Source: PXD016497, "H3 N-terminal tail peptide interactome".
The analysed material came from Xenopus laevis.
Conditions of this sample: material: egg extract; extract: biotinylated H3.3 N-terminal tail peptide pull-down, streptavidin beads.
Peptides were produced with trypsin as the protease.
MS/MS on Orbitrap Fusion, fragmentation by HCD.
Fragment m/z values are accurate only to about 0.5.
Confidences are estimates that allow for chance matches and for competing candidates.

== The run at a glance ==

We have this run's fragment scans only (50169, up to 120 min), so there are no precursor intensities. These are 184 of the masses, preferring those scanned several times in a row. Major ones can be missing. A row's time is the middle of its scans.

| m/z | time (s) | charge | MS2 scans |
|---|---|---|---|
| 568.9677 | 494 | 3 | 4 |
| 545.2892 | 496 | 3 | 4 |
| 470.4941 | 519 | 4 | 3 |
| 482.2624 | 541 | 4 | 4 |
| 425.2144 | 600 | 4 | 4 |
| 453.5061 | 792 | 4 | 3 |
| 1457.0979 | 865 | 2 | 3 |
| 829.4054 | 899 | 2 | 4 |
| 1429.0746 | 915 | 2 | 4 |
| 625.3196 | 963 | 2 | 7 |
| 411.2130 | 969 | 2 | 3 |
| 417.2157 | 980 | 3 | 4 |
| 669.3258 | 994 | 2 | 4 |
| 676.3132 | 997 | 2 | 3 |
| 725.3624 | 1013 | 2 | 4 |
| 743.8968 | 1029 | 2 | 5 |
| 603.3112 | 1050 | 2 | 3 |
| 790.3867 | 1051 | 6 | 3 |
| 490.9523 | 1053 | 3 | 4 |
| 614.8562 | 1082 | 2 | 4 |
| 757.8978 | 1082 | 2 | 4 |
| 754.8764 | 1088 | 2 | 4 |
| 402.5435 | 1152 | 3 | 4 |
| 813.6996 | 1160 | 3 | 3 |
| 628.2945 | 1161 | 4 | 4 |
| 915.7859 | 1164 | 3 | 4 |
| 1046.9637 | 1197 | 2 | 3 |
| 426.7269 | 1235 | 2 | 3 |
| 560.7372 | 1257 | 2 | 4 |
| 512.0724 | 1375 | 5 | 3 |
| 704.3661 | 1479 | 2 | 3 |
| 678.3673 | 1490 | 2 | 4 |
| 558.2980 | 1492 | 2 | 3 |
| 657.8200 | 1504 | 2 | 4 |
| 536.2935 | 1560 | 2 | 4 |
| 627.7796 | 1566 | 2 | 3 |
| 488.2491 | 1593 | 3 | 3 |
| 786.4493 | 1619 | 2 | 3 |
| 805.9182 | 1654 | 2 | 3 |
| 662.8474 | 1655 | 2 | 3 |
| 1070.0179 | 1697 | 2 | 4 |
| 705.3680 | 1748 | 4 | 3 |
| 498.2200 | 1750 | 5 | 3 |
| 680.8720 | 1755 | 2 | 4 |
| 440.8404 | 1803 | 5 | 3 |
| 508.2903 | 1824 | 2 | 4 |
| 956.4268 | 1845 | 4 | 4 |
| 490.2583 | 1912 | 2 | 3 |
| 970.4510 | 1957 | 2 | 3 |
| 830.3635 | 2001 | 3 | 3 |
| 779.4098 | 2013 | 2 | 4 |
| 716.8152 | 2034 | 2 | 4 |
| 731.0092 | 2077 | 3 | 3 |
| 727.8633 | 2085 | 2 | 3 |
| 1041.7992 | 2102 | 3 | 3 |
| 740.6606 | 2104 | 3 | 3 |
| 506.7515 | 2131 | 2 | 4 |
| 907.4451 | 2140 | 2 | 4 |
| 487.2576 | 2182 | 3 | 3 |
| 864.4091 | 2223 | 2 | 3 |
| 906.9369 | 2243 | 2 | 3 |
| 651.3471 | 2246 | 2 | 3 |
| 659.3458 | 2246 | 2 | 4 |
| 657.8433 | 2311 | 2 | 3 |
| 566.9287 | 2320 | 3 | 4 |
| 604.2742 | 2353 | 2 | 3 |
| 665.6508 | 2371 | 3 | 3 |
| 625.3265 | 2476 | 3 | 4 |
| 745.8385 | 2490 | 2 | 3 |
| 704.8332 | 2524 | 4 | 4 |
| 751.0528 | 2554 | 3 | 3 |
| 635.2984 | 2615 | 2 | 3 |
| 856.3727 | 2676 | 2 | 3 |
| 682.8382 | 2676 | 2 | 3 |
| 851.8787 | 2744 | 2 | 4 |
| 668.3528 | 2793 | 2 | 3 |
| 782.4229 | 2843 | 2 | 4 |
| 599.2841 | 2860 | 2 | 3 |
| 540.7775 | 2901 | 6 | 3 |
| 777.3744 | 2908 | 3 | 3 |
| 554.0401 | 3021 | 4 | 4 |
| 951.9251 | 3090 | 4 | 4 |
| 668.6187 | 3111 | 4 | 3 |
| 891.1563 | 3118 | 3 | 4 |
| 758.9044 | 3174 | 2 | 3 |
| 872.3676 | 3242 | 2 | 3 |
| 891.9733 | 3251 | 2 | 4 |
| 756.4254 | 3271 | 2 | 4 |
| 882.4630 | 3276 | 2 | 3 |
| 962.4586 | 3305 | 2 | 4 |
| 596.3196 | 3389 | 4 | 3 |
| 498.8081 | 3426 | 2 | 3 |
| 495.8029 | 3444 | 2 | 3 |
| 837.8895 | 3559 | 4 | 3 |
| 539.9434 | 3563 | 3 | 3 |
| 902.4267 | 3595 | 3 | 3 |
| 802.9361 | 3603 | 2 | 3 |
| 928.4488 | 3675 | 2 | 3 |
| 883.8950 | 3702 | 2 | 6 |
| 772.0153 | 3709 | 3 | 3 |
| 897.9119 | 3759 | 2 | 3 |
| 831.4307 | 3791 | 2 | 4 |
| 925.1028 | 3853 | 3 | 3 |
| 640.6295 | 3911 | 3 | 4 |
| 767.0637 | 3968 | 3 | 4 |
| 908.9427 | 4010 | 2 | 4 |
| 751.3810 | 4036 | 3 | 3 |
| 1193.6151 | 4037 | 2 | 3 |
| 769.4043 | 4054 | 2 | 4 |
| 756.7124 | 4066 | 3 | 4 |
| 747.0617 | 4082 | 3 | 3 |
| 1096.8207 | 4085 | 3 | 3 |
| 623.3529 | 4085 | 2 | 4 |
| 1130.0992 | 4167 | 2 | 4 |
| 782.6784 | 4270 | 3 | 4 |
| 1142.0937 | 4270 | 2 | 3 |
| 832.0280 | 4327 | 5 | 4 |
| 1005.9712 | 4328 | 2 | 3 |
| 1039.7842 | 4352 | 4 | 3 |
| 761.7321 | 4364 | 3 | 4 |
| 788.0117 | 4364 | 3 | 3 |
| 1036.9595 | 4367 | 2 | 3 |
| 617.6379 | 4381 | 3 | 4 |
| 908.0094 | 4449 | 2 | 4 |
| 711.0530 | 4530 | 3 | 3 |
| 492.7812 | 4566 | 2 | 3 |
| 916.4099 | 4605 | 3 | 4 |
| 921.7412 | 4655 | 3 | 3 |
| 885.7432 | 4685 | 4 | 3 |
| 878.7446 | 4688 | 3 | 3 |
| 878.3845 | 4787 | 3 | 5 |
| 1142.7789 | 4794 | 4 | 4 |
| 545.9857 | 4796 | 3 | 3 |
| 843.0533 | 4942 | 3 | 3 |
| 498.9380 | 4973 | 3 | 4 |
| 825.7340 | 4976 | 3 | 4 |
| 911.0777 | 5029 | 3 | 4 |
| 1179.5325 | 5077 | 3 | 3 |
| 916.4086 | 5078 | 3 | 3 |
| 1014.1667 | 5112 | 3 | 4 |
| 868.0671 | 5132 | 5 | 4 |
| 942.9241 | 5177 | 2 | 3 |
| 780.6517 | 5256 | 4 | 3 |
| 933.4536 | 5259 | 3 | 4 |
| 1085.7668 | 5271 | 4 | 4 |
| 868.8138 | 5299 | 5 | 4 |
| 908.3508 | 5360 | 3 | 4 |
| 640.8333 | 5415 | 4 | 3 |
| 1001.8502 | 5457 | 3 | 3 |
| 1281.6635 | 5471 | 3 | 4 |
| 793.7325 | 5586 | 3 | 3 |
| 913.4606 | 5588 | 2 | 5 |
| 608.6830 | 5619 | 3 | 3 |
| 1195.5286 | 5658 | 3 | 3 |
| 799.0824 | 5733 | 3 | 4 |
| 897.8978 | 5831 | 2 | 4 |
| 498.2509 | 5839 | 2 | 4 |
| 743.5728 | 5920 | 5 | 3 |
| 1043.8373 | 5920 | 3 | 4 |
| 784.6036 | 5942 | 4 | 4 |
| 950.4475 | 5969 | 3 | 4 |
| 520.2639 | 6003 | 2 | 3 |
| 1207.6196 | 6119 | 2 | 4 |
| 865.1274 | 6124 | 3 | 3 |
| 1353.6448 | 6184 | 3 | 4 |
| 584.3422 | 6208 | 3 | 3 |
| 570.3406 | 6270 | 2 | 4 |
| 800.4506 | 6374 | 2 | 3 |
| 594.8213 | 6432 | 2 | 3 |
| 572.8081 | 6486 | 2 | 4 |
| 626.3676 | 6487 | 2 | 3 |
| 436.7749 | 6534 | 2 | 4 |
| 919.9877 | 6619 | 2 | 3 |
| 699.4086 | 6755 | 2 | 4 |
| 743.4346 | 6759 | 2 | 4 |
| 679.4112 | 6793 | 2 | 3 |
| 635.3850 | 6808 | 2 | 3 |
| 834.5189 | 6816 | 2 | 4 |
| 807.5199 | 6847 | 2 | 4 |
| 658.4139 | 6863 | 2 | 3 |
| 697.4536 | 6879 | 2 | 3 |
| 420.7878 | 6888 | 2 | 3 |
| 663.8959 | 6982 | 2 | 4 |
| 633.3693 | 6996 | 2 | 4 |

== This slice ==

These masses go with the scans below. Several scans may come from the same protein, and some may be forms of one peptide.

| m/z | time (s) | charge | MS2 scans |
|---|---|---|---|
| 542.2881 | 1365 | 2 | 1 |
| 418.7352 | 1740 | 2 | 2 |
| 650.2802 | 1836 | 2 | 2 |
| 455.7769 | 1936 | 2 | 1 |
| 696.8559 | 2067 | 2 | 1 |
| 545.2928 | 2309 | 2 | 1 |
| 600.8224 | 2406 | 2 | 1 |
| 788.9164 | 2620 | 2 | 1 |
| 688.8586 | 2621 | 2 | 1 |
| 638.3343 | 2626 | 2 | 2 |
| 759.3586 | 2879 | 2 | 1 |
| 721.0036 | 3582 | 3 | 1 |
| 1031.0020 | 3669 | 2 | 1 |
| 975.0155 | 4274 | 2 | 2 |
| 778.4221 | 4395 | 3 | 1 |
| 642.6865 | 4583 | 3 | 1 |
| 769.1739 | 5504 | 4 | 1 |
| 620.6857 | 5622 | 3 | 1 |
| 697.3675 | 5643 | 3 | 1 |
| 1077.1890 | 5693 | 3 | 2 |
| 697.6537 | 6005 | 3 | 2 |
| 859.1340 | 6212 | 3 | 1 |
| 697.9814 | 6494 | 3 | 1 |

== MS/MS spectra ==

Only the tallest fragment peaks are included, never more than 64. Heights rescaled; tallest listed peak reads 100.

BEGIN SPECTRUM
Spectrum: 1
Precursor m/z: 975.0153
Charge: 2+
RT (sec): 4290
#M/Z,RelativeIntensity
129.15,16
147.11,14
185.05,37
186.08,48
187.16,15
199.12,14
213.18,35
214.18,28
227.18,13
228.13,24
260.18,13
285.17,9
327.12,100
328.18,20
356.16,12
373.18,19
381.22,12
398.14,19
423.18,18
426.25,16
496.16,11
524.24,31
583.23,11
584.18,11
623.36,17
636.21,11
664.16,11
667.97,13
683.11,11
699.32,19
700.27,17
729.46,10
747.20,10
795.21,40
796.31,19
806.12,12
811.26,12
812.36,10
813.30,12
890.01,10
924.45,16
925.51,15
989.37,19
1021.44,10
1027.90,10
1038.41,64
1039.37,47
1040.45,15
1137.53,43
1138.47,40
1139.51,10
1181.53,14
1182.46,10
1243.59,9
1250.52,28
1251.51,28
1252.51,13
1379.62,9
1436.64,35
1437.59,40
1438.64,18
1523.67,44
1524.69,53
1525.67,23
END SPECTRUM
Interpreted peaks: 147.11 y1+; 185.05 a2+; 213.18 b2+; 260.18 y2+; 327.12 b3+; 398.14 a4+; 423.18 y3+; 426.25 b4+; 496.16 b5-NH3+; 524.24 y4+; 623.36 y5+; 699.32 b7+; 795.21 y7+; 796.31 y7+ M+1; 812.36 b8+; 924.45 y8+; 1021.44 y9-NH3+; 1038.41 y9+; 1039.37 y9+ M+1; 1137.53 y10+; 1250.52 y11+; 1379.62 y12+; 1436.64 y13+; 1523.67 y14+
Top candidate: VLNVSGELVNEGDVTYIK 0.99

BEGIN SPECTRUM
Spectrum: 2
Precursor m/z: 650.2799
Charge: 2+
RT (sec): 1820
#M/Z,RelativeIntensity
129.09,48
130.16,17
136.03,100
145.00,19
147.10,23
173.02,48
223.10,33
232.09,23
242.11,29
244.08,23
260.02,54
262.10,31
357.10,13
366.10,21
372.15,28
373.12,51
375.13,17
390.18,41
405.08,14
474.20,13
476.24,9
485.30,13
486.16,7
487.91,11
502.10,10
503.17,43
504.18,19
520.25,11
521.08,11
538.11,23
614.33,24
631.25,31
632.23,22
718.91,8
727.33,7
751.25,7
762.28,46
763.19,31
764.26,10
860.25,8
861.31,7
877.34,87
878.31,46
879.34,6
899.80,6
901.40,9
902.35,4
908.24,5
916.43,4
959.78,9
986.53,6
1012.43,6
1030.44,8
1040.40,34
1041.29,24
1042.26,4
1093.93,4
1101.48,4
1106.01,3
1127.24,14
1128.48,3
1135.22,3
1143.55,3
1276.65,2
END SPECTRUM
Interpreted peaks: 129.09 y1-H2O+; 136.03 imm(Y); 145.00 a2+; 147.10 y1+; 173.02 b2+; 232.09 a3+; 242.11 b3-H2O+; 244.08 y2-H2O+; 260.02 b3+; 262.10 y2+; 372.15 y3-H2O+; 390.18 y3+; 405.08 b4-H2O+; 485.30 y4-H2O+; 503.17 y4+; 504.18 y4+ M+1; 521.08 y8++ or b5-NH3+; 538.11 b5+; 614.33 y5-NH3+; 631.25 y5+; 762.28 y6+; 860.25 y7-NH3+; 877.34 y7+; 878.31 y7+ M+1; 1040.40 y8+; 1041.29 y8+ M+1; 1135.22 b10-H2O+
Top candidate: DGSYDMQIQDK 0.99

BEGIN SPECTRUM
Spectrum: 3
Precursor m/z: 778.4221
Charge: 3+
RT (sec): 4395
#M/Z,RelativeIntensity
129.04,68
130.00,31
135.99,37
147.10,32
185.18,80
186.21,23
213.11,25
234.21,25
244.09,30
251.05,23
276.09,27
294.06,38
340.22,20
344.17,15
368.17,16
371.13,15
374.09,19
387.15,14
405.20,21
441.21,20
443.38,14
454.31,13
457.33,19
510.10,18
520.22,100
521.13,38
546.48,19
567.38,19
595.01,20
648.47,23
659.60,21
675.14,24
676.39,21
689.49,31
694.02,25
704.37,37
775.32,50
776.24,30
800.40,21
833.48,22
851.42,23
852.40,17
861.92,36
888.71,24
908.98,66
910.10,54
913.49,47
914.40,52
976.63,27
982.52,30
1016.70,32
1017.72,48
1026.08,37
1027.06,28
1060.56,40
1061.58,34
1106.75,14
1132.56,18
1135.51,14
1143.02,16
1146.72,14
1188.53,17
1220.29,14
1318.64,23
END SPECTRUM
Interpreted peaks: 129.04 y1-H2O+; 147.10 y1+; 185.18 a2+; 213.11 b2+; 276.09 y2-H2O+; 294.06 y2+; 387.15 b4+; 405.20 y3-H2O+; 457.33 b8++; 520.22 y4+; 521.13 y4+ M+1; 595.01 b10++; 659.60 b11++; 704.37 y6+; 775.32 y7+; 776.24 y7+ M+1; 800.40 b7+; 851.42 b15++; 913.49 b8+; 1016.70 y9+; 1017.72 y17++; 1060.56 b9+; 1061.58 b9+ M+1; 1188.53 b10+
Top candidate: VISSRQEIFQEQLAAIPEFK 0.99

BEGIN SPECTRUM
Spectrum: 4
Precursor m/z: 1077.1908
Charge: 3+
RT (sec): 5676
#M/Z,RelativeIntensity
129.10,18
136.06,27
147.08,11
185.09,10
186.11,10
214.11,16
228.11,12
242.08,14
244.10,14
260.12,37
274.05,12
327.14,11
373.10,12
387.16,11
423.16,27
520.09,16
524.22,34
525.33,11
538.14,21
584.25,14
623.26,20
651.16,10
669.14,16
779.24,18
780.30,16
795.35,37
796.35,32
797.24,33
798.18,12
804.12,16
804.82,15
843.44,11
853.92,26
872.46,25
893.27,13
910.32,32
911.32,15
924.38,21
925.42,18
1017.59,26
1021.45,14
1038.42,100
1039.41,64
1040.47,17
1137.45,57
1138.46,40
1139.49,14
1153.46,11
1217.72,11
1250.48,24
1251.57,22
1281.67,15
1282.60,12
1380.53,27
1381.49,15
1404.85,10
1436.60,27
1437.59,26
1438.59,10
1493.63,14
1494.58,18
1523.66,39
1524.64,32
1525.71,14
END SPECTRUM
Relative to scan 1, this peptide measures about 1280.53 Da heavier. Shared peaks include that scan's y5+, y7+, y8+, y9+, y10+, y11+, y13+ and y14+. Moved by the same mass: scan 1's b2+ to 1493.63 (b13+ here).
Interpreted peaks: 129.10 y1-H2O+; 136.06 imm(Y); 147.08 y1+; 242.08 y2-H2O+ or b3-H2O+; 260.12 y2+; 423.16 y3+; 520.09 b5-H2O+; 524.22 y4+; 525.33 y4+ M+1; 538.14 b5+; 623.26 y5+; 651.16 b6-H2O+; 669.14 b6+; 779.24 b7-H2O+; 795.35 y7+; 797.24 b7+; 798.18 b7+ M+1; 804.82 b14++; 853.92 b15++; 893.27 b8-NH3+; 910.32 b8+; 911.32 b8+ M+1; 924.38 y8+; 1021.45 y9-NH3+; 1038.42 y9+; 1039.41 y9+ M+1; 1137.45 y10+; 1138.46 y10+ M+1; 1153.46 b10+ or b21++; 1250.48 y11+; 1251.57 y11+ M+1; 1380.53 b12+; 1381.49 b12+ M+1; 1436.60 y13+; 1437.59 y13+ M+1; 1493.63 b13+; 1523.66 y14+; 1524.64 y14+ M+1
Top candidate: DGSYDMQIQDKVLNVSGELVNEGDVTYIK 0.99

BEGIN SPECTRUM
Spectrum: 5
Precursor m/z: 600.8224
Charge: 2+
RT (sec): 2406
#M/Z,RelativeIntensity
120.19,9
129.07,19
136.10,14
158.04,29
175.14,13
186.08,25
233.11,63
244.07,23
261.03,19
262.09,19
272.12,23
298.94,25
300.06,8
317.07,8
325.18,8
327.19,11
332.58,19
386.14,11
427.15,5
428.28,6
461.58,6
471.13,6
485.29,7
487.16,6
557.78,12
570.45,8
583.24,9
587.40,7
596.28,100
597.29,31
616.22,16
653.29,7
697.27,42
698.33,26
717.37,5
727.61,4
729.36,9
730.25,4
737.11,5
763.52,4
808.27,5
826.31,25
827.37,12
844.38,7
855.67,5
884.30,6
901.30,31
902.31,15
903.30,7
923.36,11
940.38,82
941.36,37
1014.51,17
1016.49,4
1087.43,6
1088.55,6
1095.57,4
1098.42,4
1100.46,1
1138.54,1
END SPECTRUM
Interpreted peaks: 158.04 y1-NH3+; 175.14 y1+; 233.11 a2+; 244.07 b2-NH3+; 261.03 b2+; 272.12 y2+; 386.14 y3+; 487.16 b4-NH3+; 596.28 y5+; 597.29 y5+ M+1; 697.27 y6+; 808.27 y7-H2O+; 826.31 y7+; 827.37 y7+ M+1; 923.36 y8-NH3+; 940.38 y8+; 941.36 y8+ M+1; 1087.43 y9+
Top candidate: LFNETPINPR 0.99

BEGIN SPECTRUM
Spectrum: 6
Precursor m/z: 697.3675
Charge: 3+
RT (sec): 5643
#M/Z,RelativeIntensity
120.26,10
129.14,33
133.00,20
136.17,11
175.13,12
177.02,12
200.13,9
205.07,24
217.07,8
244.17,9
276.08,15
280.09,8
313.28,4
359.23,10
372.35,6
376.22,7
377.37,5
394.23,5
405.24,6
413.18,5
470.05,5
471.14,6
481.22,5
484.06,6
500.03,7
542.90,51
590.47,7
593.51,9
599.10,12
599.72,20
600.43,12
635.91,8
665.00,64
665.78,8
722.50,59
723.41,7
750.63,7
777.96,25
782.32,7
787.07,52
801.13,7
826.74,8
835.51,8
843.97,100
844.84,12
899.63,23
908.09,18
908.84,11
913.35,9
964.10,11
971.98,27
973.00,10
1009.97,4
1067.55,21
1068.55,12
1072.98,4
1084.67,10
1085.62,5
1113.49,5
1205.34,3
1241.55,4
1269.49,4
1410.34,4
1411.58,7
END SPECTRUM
Interpreted peaks: 175.13 y1+; 177.02 a2+; 205.07 b2+; 276.08 b3+; 313.28 y2-H2O+; 376.22 a4+; 542.90 y9++; 590.47 y10-H2O++; 599.10 y10++; 665.00 y11++; 722.50 y12++; 777.96 y13-H2O++; 787.07 y13++; 843.97 y14++; 908.09 y15++; 971.98 y17++; 1067.55 y9-NH3+; 1068.55 y9-NH3+ M+1; 1084.67 y9+; 1085.62 y9+ M+1
Top candidate: FGAQNEDMLPSIMVLLRR 0.99

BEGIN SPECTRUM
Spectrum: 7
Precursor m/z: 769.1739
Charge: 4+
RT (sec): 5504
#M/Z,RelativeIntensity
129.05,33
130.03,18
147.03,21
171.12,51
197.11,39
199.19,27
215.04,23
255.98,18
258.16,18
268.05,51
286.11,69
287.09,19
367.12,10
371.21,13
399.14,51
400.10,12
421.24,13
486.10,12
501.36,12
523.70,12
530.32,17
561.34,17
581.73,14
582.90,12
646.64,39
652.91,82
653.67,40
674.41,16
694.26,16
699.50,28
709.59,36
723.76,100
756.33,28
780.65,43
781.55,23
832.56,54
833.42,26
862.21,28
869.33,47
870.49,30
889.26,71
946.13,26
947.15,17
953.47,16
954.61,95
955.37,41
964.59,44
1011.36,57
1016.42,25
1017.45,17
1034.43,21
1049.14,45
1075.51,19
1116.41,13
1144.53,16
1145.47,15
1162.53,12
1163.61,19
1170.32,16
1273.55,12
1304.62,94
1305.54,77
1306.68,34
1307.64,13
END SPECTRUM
Interpreted peaks: 129.05 y1-H2O+; 147.03 y1+; 171.12 a2+; 199.19 b2+; 258.16 a3+; 268.05 b3-H2O+; 286.11 b3+; 561.34 y5+; 652.91 y11++; 674.41 y6+; 709.59 y12++; 756.33 b7+; 780.65 y14++; 869.33 b8+; 870.49 b8+ M+1; 1016.42 b9+; 1017.45 b9+ M+1; 1144.53 b10+; 1273.55 b11+; 1304.62 y11+; 1305.54 y11+ M+1
Top candidate: VVSGRQEIFQEQLAAIPEFKELGPLFK 0.99

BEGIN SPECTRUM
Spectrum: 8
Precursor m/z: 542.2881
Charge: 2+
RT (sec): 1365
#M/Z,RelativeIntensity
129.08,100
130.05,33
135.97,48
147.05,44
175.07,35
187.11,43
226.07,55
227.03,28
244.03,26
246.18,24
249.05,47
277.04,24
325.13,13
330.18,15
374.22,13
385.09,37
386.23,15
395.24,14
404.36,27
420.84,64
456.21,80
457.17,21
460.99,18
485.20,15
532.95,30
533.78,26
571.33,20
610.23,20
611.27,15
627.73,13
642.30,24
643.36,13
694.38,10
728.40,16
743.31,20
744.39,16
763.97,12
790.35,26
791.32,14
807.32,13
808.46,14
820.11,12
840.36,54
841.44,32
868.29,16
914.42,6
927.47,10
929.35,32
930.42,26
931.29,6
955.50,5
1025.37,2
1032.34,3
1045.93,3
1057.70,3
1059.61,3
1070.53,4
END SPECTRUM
Interpreted peaks: 129.08 y1-H2O+; 147.05 y1+; 226.07 b2-H2O+; 244.03 b2+; 246.18 y2+; 420.84 y8++; 456.21 y4+; 457.17 y4+ M+1; 485.20 a5+; 571.33 y5+; 610.23 b6-H2O+; 642.30 y6+; 643.36 y6+ M+1; 743.31 y7+; 840.36 y8+; 841.44 y8+ M+1; 955.50 y9+
Top candidate: QDPTADPIVK 0.99

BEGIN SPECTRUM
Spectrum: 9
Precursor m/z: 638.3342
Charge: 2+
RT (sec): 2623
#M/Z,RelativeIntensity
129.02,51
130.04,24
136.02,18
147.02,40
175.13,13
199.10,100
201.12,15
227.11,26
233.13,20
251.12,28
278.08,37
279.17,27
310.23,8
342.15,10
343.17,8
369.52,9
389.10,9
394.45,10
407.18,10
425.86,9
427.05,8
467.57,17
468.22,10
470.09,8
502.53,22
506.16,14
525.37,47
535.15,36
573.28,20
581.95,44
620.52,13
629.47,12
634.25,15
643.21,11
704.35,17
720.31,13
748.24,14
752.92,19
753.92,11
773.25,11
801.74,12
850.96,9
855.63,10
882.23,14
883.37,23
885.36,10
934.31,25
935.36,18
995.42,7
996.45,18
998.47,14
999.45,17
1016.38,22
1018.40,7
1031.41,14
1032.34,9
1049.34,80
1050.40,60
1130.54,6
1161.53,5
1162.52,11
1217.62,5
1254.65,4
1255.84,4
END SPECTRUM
Interpreted peaks: 129.02 y1-H2O+; 147.02 y1+; 199.10 a2+; 227.11 b2+; 278.08 y2+; 342.15 b3+; 389.10 y3-H2O+; 407.18 y3+; 467.57 y8++; 506.16 y4+; 525.37 y9++; 581.95 y10++; 629.47 precursor-H2O++; 634.25 y5+; 748.24 y6+; 934.31 y8+; 935.36 y8+ M+1; 998.47 b9+; 1031.41 y9-H2O+; 1032.34 y9-H2O+ M+1; 1049.34 y9+; 1050.40 y9+ M+1; 1162.52 y10+
Top candidate: LLDGENKVEMK 0.99

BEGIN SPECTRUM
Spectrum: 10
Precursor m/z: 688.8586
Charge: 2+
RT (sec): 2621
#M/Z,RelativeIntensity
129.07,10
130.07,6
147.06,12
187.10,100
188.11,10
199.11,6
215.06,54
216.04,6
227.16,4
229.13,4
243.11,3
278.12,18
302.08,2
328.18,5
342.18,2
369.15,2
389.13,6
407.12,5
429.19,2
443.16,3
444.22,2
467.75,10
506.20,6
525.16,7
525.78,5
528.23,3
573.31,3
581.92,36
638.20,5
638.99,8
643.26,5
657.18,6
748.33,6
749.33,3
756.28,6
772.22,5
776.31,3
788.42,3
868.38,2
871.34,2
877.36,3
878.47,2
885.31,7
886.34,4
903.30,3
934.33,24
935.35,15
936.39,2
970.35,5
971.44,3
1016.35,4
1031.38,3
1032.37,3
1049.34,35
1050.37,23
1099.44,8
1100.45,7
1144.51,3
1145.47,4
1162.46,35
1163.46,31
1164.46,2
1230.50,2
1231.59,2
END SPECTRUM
Compared with scan 9, this peptide measures about 101.05 Da heavier. Recurring here: that scan's y4+, y6+, y8+, y8++, y9+, y9++, y10+ and y10++. Moved by the same mass: that scan's b2+ to 328.18 (b3+ here), b3+ to 443.16 (b4+ here), b9+ to 1099.44 (b10+ here).
Interpreted peaks: 129.07 y1-H2O+; 147.06 y1+; 187.10 a2+; 215.06 b2+; 278.12 y2+; 328.18 b3+; 389.13 y3-H2O+; 407.12 y3+; 443.16 b4+; 467.75 y8++; 506.20 y4+; 525.16 y9++; 581.92 y10++; 748.33 y6+; 749.33 y6+ M+1; 871.34 b8+; 877.36 y7+; 878.47 y7+ M+1; 934.33 y8+; 935.35 y8+ M+1; 970.35 b9+; 971.44 b9+ M+1; 1031.38 y9-H2O+; 1032.37 y9-NH3+; 1049.34 y9+; 1050.37 y9+ M+1; 1099.44 b10+; 1144.51 y10-H2O+; 1145.47 y10-NH3+; 1162.46 y10+; 1163.46 y10+ M+1; 1230.50 b11+; 1231.59 b11+ M+1
Top candidate: TLLDGENKVEMK 0.99

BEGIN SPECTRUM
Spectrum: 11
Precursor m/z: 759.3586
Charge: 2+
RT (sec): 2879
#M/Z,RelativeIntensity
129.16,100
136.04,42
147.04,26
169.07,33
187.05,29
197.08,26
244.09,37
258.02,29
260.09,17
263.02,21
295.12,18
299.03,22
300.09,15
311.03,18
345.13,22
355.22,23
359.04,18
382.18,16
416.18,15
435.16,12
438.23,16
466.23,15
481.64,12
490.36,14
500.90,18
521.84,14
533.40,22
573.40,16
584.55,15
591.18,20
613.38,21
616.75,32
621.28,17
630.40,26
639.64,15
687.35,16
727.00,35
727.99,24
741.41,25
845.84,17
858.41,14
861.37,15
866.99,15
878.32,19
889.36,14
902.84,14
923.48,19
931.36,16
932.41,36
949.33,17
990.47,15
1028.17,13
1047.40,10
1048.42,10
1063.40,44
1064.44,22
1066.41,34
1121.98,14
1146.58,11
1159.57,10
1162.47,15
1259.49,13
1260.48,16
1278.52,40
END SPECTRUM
Interpreted peaks: 129.16 y1-H2O+; 147.04 y1+; 244.09 y2+; 258.02 b2+; 355.22 b3+ or y3-H2O+; 591.18 y5+; 621.28 b6-H2O+; 630.40 y12++; 878.32 y8+; 931.36 y9-H2O+; 949.33 y9+; 1063.40 y10+; 1064.44 y10+ M+1; 1162.47 y11+; 1259.49 y12+
Top candidate: AWPVNATADSMEPK via the M+1 peak 0.99

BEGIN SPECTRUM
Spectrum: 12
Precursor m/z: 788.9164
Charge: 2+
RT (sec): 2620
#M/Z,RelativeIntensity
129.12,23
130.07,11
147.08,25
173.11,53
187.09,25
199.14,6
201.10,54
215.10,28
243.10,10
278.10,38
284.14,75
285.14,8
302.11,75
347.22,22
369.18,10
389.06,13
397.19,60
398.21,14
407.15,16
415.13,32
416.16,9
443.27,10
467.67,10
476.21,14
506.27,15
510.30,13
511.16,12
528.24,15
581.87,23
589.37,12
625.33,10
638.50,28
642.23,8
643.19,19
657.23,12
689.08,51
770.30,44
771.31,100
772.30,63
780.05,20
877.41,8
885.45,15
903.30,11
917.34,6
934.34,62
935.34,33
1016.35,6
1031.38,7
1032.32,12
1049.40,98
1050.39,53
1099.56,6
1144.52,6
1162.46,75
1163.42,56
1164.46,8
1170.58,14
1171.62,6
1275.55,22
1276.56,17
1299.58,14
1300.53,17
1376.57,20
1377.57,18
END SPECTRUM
Against scan 10, the neutral mass is about 200.12 Da heavier. The peaks in common include that scan's y3+, y4+, y7+, y8+, y8++, y9+, y10+ and y10++. Moved by the same mass: that scan's b2+ to 415.13 (b4+ here), b3+ to 528.24 (b5+ here), b4+ to 643.19 (b6+ here), b9+ to 1170.58 (b11+ here), b10+ to 1299.58 (b12+ here).
Interpreted peaks: 147.08 y1+; 173.11 a2+; 201.10 b2+; 278.10 y2+; 284.14 b3-H2O+; 302.11 b3+; 389.06 y3-H2O+; 397.19 b4-H2O+; 398.21 b4-H2O+ M+1; 407.15 y3+; 415.13 b4+; 416.16 b4+ M+1; 467.67 y8++; 506.27 y4+; 510.30 b5-H2O+; 528.24 b5+; 581.87 y10++; 625.33 b6-H2O+; 638.50 y11++; 643.19 b6+; 689.08 y12++; 780.05 precursor-H2O++; 877.41 y7+; 917.34 y8-NH3+; 934.34 y8+; 935.34 y8+ M+1; 1031.38 y9-H2O+; 1032.32 y9-NH3+; 1049.40 y9+; 1050.39 y9+ M+1; 1144.52 y10-H2O+; 1162.46 y10+; 1163.42 y10+ M+1; 1170.58 b11+; 1171.62 b11+ M+1; 1275.55 y11+; 1276.56 y11+ M+1; 1299.58 b12+; 1376.57 y12+; 1377.57 y12+ M+1
Top candidate: SLTLLDGENKVEMK 0.99

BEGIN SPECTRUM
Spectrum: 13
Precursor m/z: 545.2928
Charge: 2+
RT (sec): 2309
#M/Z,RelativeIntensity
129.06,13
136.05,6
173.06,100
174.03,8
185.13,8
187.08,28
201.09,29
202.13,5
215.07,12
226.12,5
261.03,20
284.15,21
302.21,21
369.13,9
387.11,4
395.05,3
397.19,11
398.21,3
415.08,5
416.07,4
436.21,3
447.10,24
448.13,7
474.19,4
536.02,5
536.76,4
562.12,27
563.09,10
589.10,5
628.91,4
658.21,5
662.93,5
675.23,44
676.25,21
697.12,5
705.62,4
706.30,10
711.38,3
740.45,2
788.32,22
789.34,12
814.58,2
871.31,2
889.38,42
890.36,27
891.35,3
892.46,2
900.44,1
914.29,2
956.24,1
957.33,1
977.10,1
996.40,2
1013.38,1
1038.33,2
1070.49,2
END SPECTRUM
Compared with scan 12, the neutral mass is about 487.25 Da lighter. The peaks in common include scan 12's b2+, b3+ and b4+. Moved by the same mass: that scan's y8+ to 447.10 (y4+ here), y9+ to 562.12 (y5+ here), y10+ to 675.23 (y6+ here), y11+ to 788.32 (y7+ here), y12+ to 889.38 (y8+ here).
Interpreted peaks: 129.06 y1-H2O+; 173.06 a2+; 201.09 b2+; 261.03 y2+; 284.15 b3-H2O+; 302.21 b3+; 387.11 a4+; 397.19 b4-H2O+; 398.21 b4-H2O+ M+1; 415.08 b4+; 436.21 y8-H2O++; 447.10 y4+; 448.13 y4+ M+1; 562.12 y5+; 563.09 y5+ M+1; 658.21 y6-NH3+; 675.23 y6+; 676.25 y6+ M+1; 788.32 y7+; 789.34 y7+ M+1; 871.31 y8-H2O+; 889.38 y8+; 890.36 y8+ M+1
Top candidate: SLTLLDGENK 0.99

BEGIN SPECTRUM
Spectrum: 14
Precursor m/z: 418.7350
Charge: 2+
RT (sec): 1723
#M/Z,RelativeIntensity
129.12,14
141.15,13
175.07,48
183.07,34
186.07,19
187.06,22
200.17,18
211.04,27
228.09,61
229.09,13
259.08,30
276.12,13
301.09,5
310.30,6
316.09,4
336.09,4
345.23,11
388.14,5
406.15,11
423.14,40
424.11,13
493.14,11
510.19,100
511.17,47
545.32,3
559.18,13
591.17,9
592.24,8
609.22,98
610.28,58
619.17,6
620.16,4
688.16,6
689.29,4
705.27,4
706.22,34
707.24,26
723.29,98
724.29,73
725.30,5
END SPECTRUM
Interpreted peaks: 175.07 y1+; 200.17 a2+; 211.04 b2-NH3+; 228.09 b2+; 259.08 y2-NH3+; 276.12 y2+; 406.15 y3-NH3+; 423.14 y3+; 424.11 y3+ M+1; 493.14 y4-NH3+; 510.19 y4+; 591.17 y5-H2O+; 609.22 y5+; 705.27 y6-H2O+; 723.29 y6+
Top candidate: INVSFTR 0.99

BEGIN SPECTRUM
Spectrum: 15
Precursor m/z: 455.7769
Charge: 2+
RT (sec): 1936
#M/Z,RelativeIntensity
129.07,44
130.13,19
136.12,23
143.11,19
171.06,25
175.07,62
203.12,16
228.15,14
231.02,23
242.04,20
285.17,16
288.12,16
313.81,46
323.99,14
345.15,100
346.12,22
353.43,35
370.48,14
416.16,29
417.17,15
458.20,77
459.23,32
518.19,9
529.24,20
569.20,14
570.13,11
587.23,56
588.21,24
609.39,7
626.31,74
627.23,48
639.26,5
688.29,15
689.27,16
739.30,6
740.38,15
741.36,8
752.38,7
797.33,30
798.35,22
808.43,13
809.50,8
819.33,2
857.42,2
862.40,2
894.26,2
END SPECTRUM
Interpreted peaks: 143.11 a2+; 171.06 b2+; 175.07 y1+; 285.17 b3+; 288.12 y2+; 313.81 y5++; 416.16 y3+; 529.24 y4+; 609.39 y5-NH3+; 626.31 y5+; 740.38 y6+; 741.36 y6+ M+1; 797.33 y7+
Top candidate: LGNPIQIR 0.99

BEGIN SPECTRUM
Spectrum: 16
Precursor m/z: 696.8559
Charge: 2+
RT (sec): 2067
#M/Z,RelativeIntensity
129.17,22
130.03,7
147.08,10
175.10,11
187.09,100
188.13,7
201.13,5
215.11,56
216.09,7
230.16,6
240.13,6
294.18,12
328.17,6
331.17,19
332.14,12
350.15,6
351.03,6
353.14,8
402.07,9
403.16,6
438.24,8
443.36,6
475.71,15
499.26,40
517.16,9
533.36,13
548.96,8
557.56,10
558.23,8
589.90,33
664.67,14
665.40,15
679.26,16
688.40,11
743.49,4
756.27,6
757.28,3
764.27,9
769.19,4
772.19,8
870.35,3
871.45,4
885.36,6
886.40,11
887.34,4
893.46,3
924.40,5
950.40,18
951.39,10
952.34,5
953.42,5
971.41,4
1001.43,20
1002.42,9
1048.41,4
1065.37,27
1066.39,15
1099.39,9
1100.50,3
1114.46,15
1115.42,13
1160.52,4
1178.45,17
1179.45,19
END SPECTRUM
Compared with scan 10, this peptide measures about 15.99 Da heavier. The peaks in common include scan 10's b2+, b3+, b4+, b8+, b10+ and y1+. Shifted by that mass, divided by the ion's charge: that scan's y2+ to 294.18, y6+ to 764.27, y7+ to 893.46, y8+ to 950.40, y8++ to 475.71.
Interpreted peaks: 129.17 y1-H2O+; 147.08 y1+; 187.09 a2+; 215.11 b2+; 294.18 y2+; 328.17 b3+; 443.36 b4+; 475.71 y8++; 533.36 y9++; 589.90 y10++; 743.49 b7+; 764.27 y6+; 871.45 b8+; 893.46 y7+; 950.40 y8+; 951.39 y8+ M+1; 953.42 b9-NH3+; 1048.41 y9-NH3+; 1065.37 y9+; 1066.39 y9+ M+1; 1099.39 b10+; 1100.50 b10+ M+1; 1160.52 y10-H2O+; 1178.45 y10+
Top candidate: TLLDGENKVEM[+15.9949]K 0.99

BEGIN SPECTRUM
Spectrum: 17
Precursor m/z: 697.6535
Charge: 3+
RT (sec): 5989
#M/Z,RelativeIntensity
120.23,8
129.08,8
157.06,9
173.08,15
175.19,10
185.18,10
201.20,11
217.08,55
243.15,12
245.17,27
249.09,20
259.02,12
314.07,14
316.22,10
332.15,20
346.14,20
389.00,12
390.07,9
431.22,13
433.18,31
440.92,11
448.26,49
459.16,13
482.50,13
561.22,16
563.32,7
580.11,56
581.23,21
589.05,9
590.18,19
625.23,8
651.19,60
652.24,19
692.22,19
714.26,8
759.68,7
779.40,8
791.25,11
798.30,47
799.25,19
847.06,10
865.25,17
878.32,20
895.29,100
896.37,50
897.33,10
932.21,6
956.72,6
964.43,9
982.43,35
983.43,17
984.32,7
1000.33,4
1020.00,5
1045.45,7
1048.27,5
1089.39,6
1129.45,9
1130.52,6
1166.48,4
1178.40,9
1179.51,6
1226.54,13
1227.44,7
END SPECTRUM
Interpreted peaks: 157.06 y1-H2O+; 217.08 y4++; 249.09 a2+; 259.02 b2-H2O+; 346.14 y3+; 433.18 y4+; 448.26 y8++; 459.16 b4-H2O+; 580.11 y5+; 581.23 y5+ M+1; 651.19 y6+; 652.24 y6+ M+1; 798.30 y7+; 799.25 y7+ M+1; 865.25 b8+; 878.32 y8-NH3+; 895.29 y8+; 896.37 y8+ M+1; 982.43 y9+; 983.43 y9+ M+1; 1129.45 y10+; 1130.52 y10+ M+1; 1178.40 b11-H2O+; 1179.51 b11-H2O+ M+1; 1226.54 y11+; 1227.44 y11+ M+1
Top candidate: EFSIESGDPFSPFAFSNGR 0.99

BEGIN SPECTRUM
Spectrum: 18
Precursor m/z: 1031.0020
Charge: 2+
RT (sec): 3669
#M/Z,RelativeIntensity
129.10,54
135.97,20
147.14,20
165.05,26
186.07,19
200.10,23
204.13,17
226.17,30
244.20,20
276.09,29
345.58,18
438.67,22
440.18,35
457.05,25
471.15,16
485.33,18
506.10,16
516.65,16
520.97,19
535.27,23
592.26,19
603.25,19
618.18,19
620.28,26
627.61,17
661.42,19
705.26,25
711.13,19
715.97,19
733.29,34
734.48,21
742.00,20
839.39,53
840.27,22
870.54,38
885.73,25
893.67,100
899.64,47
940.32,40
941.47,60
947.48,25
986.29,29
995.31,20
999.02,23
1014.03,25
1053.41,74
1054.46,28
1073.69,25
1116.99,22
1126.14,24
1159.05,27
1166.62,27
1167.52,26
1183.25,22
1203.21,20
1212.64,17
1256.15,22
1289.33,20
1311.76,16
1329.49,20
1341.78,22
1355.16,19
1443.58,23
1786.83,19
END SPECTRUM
Interpreted peaks: 129.10 y1-H2O+; 135.97 imm(Y); 147.14 y1+; 200.10 y2-H2O+; 276.09 b2+; 457.05 b4-NH3+; 618.18 b6+; 711.13 y6+; 742.00 y14-H2O++; 839.39 y8+; 840.27 y8+ M+1; 893.67 y17++; 940.32 y9+; 1053.41 y10+; 1054.46 y10+ M+1; 1166.62 y11+; 1329.49 y12+; 1443.58 y13+
Top candidate: FQPTSGNYLLTGAYDNTAK 0.99

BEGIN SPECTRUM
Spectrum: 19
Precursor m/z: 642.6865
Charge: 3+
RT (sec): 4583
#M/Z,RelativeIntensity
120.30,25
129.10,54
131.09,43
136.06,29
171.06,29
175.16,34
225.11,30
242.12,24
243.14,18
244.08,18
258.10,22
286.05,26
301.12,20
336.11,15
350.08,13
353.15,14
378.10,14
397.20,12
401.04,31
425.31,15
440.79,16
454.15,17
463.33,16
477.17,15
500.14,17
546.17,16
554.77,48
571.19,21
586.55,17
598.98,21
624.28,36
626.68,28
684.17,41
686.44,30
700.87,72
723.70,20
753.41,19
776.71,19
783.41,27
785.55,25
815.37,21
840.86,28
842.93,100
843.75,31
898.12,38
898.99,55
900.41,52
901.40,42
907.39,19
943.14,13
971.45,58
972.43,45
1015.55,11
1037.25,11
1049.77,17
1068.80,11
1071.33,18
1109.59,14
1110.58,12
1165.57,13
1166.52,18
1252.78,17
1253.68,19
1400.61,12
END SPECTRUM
Interpreted peaks: 175.16 y1+; 242.12 b2+; 401.04 y3+; 500.14 y4+; 554.77 y10++; 626.68 y12++; 684.17 y6+; 700.87 y13++; 785.55 y15++; 842.93 y16++; 900.41 y8+; 907.39 y17++; 971.45 y9+; 972.43 y9+ M+1; 1165.57 y11+; 1252.78 y12+
Top candidate: IQDGLFSGHASEALVLLR 0.99

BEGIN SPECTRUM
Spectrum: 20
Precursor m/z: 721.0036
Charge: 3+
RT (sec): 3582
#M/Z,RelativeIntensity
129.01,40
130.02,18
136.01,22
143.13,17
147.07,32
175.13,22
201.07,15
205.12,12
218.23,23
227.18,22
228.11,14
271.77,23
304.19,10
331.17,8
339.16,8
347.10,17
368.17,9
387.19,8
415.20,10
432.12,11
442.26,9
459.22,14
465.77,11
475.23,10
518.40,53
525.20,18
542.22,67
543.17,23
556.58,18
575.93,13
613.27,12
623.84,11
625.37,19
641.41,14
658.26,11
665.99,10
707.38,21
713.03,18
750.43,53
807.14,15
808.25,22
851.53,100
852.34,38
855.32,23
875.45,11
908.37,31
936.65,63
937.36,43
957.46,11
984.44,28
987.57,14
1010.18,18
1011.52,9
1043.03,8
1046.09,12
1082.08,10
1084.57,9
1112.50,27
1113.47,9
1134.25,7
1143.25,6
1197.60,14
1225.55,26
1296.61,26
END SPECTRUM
Interpreted peaks: 136.01 imm(Y); 143.13 b2+; 175.13 y1+; 271.77 y4++; 331.17 y2+; 347.10 b4+; 442.26 b5-H2O+; 518.40 y9++; 525.20 y4-NH3+; 542.22 y4+; 543.17 y4+ M+1; 575.93 y10++; 625.37 y11++; 750.43 y13++; 808.25 y14++; 851.53 y15++; 908.37 y16++; 936.65 y17++; 1010.18 y18++; 1011.52 b10+
Top candidate: AAFGISDSYVDGSSFDPNRR 0.99

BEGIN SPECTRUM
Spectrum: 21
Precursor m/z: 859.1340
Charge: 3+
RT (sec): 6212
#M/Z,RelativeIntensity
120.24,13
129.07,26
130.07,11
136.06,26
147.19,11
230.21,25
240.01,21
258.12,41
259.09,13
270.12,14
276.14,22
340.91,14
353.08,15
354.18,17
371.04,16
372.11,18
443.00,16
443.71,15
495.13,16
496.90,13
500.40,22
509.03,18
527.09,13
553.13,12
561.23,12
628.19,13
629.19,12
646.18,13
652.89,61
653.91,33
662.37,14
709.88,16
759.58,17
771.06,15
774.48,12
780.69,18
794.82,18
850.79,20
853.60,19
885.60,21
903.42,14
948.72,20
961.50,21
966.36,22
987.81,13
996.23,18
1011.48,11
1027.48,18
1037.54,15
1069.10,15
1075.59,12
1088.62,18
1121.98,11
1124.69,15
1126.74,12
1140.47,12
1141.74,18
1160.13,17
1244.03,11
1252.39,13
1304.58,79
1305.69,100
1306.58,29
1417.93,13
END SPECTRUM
Compared with scan 7, this peptide measures about 498.29 Da lighter. Shared peaks include that scan's y1+, y5+, y11+, y11++, y12++ and y14++. Shifted by that mass: that scan's b7+ to 258.12 (b2+ here), b8+ to 371.04 (b3+ here), b10+ to 646.18 (b5+ here).
Interpreted peaks: 120.24 imm(F); 129.07 y1-H2O+; 147.19 y1+; 230.21 a2+; 240.01 b2-H2O+; 258.12 b2+; 276.14 y2-H2O+; 354.18 b3-NH3+; 371.04 b3+; 561.23 y5+; 646.18 b5+; 652.89 y11++; 709.88 y12++; 780.69 y14++; 903.42 b7+; 1141.74 b20++; 1160.13 y20++; 1304.58 y11+; 1417.93 y12+
Top candidate: QEIFQEQLAAIPEFKELGPLFK 0.90

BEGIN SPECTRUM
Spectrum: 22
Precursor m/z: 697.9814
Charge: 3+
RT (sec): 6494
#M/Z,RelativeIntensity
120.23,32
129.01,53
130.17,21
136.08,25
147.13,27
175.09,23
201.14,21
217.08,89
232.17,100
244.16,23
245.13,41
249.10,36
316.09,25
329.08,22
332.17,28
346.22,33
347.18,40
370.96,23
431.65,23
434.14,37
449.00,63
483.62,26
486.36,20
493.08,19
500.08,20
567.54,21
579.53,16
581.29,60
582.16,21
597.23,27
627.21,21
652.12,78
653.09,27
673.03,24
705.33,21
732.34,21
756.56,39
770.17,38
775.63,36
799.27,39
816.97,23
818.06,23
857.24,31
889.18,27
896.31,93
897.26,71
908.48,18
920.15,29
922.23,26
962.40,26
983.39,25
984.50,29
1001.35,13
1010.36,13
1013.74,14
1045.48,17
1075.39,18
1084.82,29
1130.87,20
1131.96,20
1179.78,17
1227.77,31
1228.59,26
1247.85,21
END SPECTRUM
Interpreted peaks: 120.23 imm(F); 175.09 y1+; 232.17 y2+; 249.10 a2+; 329.08 y3-H2O+; 347.18 y3+; 434.14 y4+; 449.00 y8++; 581.29 y5+; 582.16 y5+ M+1; 652.12 y6+; 653.09 y6+ M+1; 732.34 b7-H2O+; 756.56 b14++; 799.27 y7+; 896.31 y8+; 908.48 y17++; 962.40 b9+; 983.39 y9+; 1227.77 y11+; 1228.59 y11+ M+1
Top candidate: EFSIESGDPFSPFAFSN[+0.9840]GR 0.99

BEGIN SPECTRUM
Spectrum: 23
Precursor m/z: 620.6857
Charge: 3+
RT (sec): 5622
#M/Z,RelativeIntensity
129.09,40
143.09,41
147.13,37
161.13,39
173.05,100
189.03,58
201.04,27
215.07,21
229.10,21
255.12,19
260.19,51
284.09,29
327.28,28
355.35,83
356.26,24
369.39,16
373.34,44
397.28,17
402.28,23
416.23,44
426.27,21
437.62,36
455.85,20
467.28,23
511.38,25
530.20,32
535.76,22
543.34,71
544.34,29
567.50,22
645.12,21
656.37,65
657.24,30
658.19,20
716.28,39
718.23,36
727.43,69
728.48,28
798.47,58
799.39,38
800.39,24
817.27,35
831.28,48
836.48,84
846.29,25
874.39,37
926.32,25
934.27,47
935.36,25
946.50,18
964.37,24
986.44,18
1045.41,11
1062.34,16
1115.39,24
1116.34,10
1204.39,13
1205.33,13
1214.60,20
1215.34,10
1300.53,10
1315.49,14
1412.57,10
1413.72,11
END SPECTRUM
Interpreted peaks: 129.09 y1-H2O+; 147.13 y1+; 161.13 a2+; 189.03 b2+; 260.19 y2+; 373.34 y3+; 416.23 b7++; 543.34 y5+; 544.34 y5+ M+1; 567.50 b10++; 656.37 y6+; 657.24 y6+ M+1; 718.23 b6+; 727.43 y7+; 728.48 y7+ M+1; 798.47 y8+; 799.39 y8+ M+1; 831.28 b7+; 836.48 y15++; 926.32 y9+; 934.27 b8+; 935.36 b8+ M+1; 1062.34 b9+; 1115.39 b10-H2O+; 1116.34 b10-H2O+ M+1; 1204.39 b11+
Top candidate: STPREFLCQAALGLILK 0.99

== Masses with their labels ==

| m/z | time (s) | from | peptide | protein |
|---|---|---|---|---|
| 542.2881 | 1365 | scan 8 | QDPTADPIVK | hspa4.L |
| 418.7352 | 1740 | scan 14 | INVSFTR | mccc1.S |
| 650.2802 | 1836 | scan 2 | DGSYDMQIQDK | mccc1.S |
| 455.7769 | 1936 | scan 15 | LGNPIQIR | hspa4.L |
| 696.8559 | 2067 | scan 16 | TLLDGENKVEM[+15.9949]K | mccc1.S |
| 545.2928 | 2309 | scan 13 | SLTLLDGENK | mccc1.S |
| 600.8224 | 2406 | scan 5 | LFNETPINPR | Coatomer subunit gamma (A0A974HPU5) |
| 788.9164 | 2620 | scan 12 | SLTLLDGENKVEMK | mccc1.S |
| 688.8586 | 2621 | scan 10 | TLLDGENKVEMK | mccc1.S |
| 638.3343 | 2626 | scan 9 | LLDGENKVEMK | mccc1.S |
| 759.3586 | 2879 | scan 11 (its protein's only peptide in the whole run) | AWPVNATADSMEPK via the M+1 peak | cwf19l2.L (rests on one peptide) |
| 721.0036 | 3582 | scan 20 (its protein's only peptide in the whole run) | AAFGISDSYVDGSSFDPNRR | srrm2.L (rests on one peptide) |
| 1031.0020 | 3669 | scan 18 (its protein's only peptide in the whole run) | FQPTSGNYLLTGAYDNTAK | prpf4.L (rests on one peptide) |
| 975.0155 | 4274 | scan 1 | VLNVSGELVNEGDVTYIK | mccc1.S |
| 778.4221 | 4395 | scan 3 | VISSRQEIFQEQLAAIPEFK | Coatomer subunit gamma (A0A974HPU5) |
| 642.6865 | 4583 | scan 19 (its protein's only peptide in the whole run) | IQDGLFSGHASEALVLLR | timeless.L (rests on one peptide) |
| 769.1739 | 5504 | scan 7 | VVSGRQEIFQEQLAAIPEFKELGPLFK | a variant or close relative of Coatomer subunit gamma (A0A974HPU5) |
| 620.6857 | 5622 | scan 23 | STPREFLCQAALGLILK | mccc1.S |
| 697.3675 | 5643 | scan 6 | FGAQNEDMLPSIMVLLRR | Coatomer subunit gamma (A0A974HPU5) |
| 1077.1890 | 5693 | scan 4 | DGSYDMQIQDKVLNVSGELVNEGDVTYIK | mccc1.S |
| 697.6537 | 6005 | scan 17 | EFSIESGDPFSPFAFSNGR | mccc1.S |
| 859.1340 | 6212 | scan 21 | QEIFQEQLAAIPEFKELGPLFK | Coatomer subunit gamma (A0A974HPU5) |
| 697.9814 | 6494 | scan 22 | EFSIESGDPFSPFAFSN[+0.9840]GR | mccc1.S |

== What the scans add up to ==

- Scans 1, 2, 4, 9, 10, 12, 13, 14, 16, 17, 22 and 23: 10 peptides of Methylcrotonoyl-CoA carboxylase subunit alpha, mitochondrial (mccc1.S, Q6GMB7). These scans cover residues 496-512, 519-537, 539-559 and 565-593 of its 716 residues.
- Scans 3, 5, 6, 7 and 21: 5 peptides of Coatomer subunit gamma (XELAEV_18024004mg, A0A974HPU5) or of its close relatives.
- Scans 8 and 15: 2 peptides of Heat shock 70 kDa protein 4 (hspa4.L, A0A1L8GXI4). These scans cover residues 680-687 and 754-763 of its 837 residues.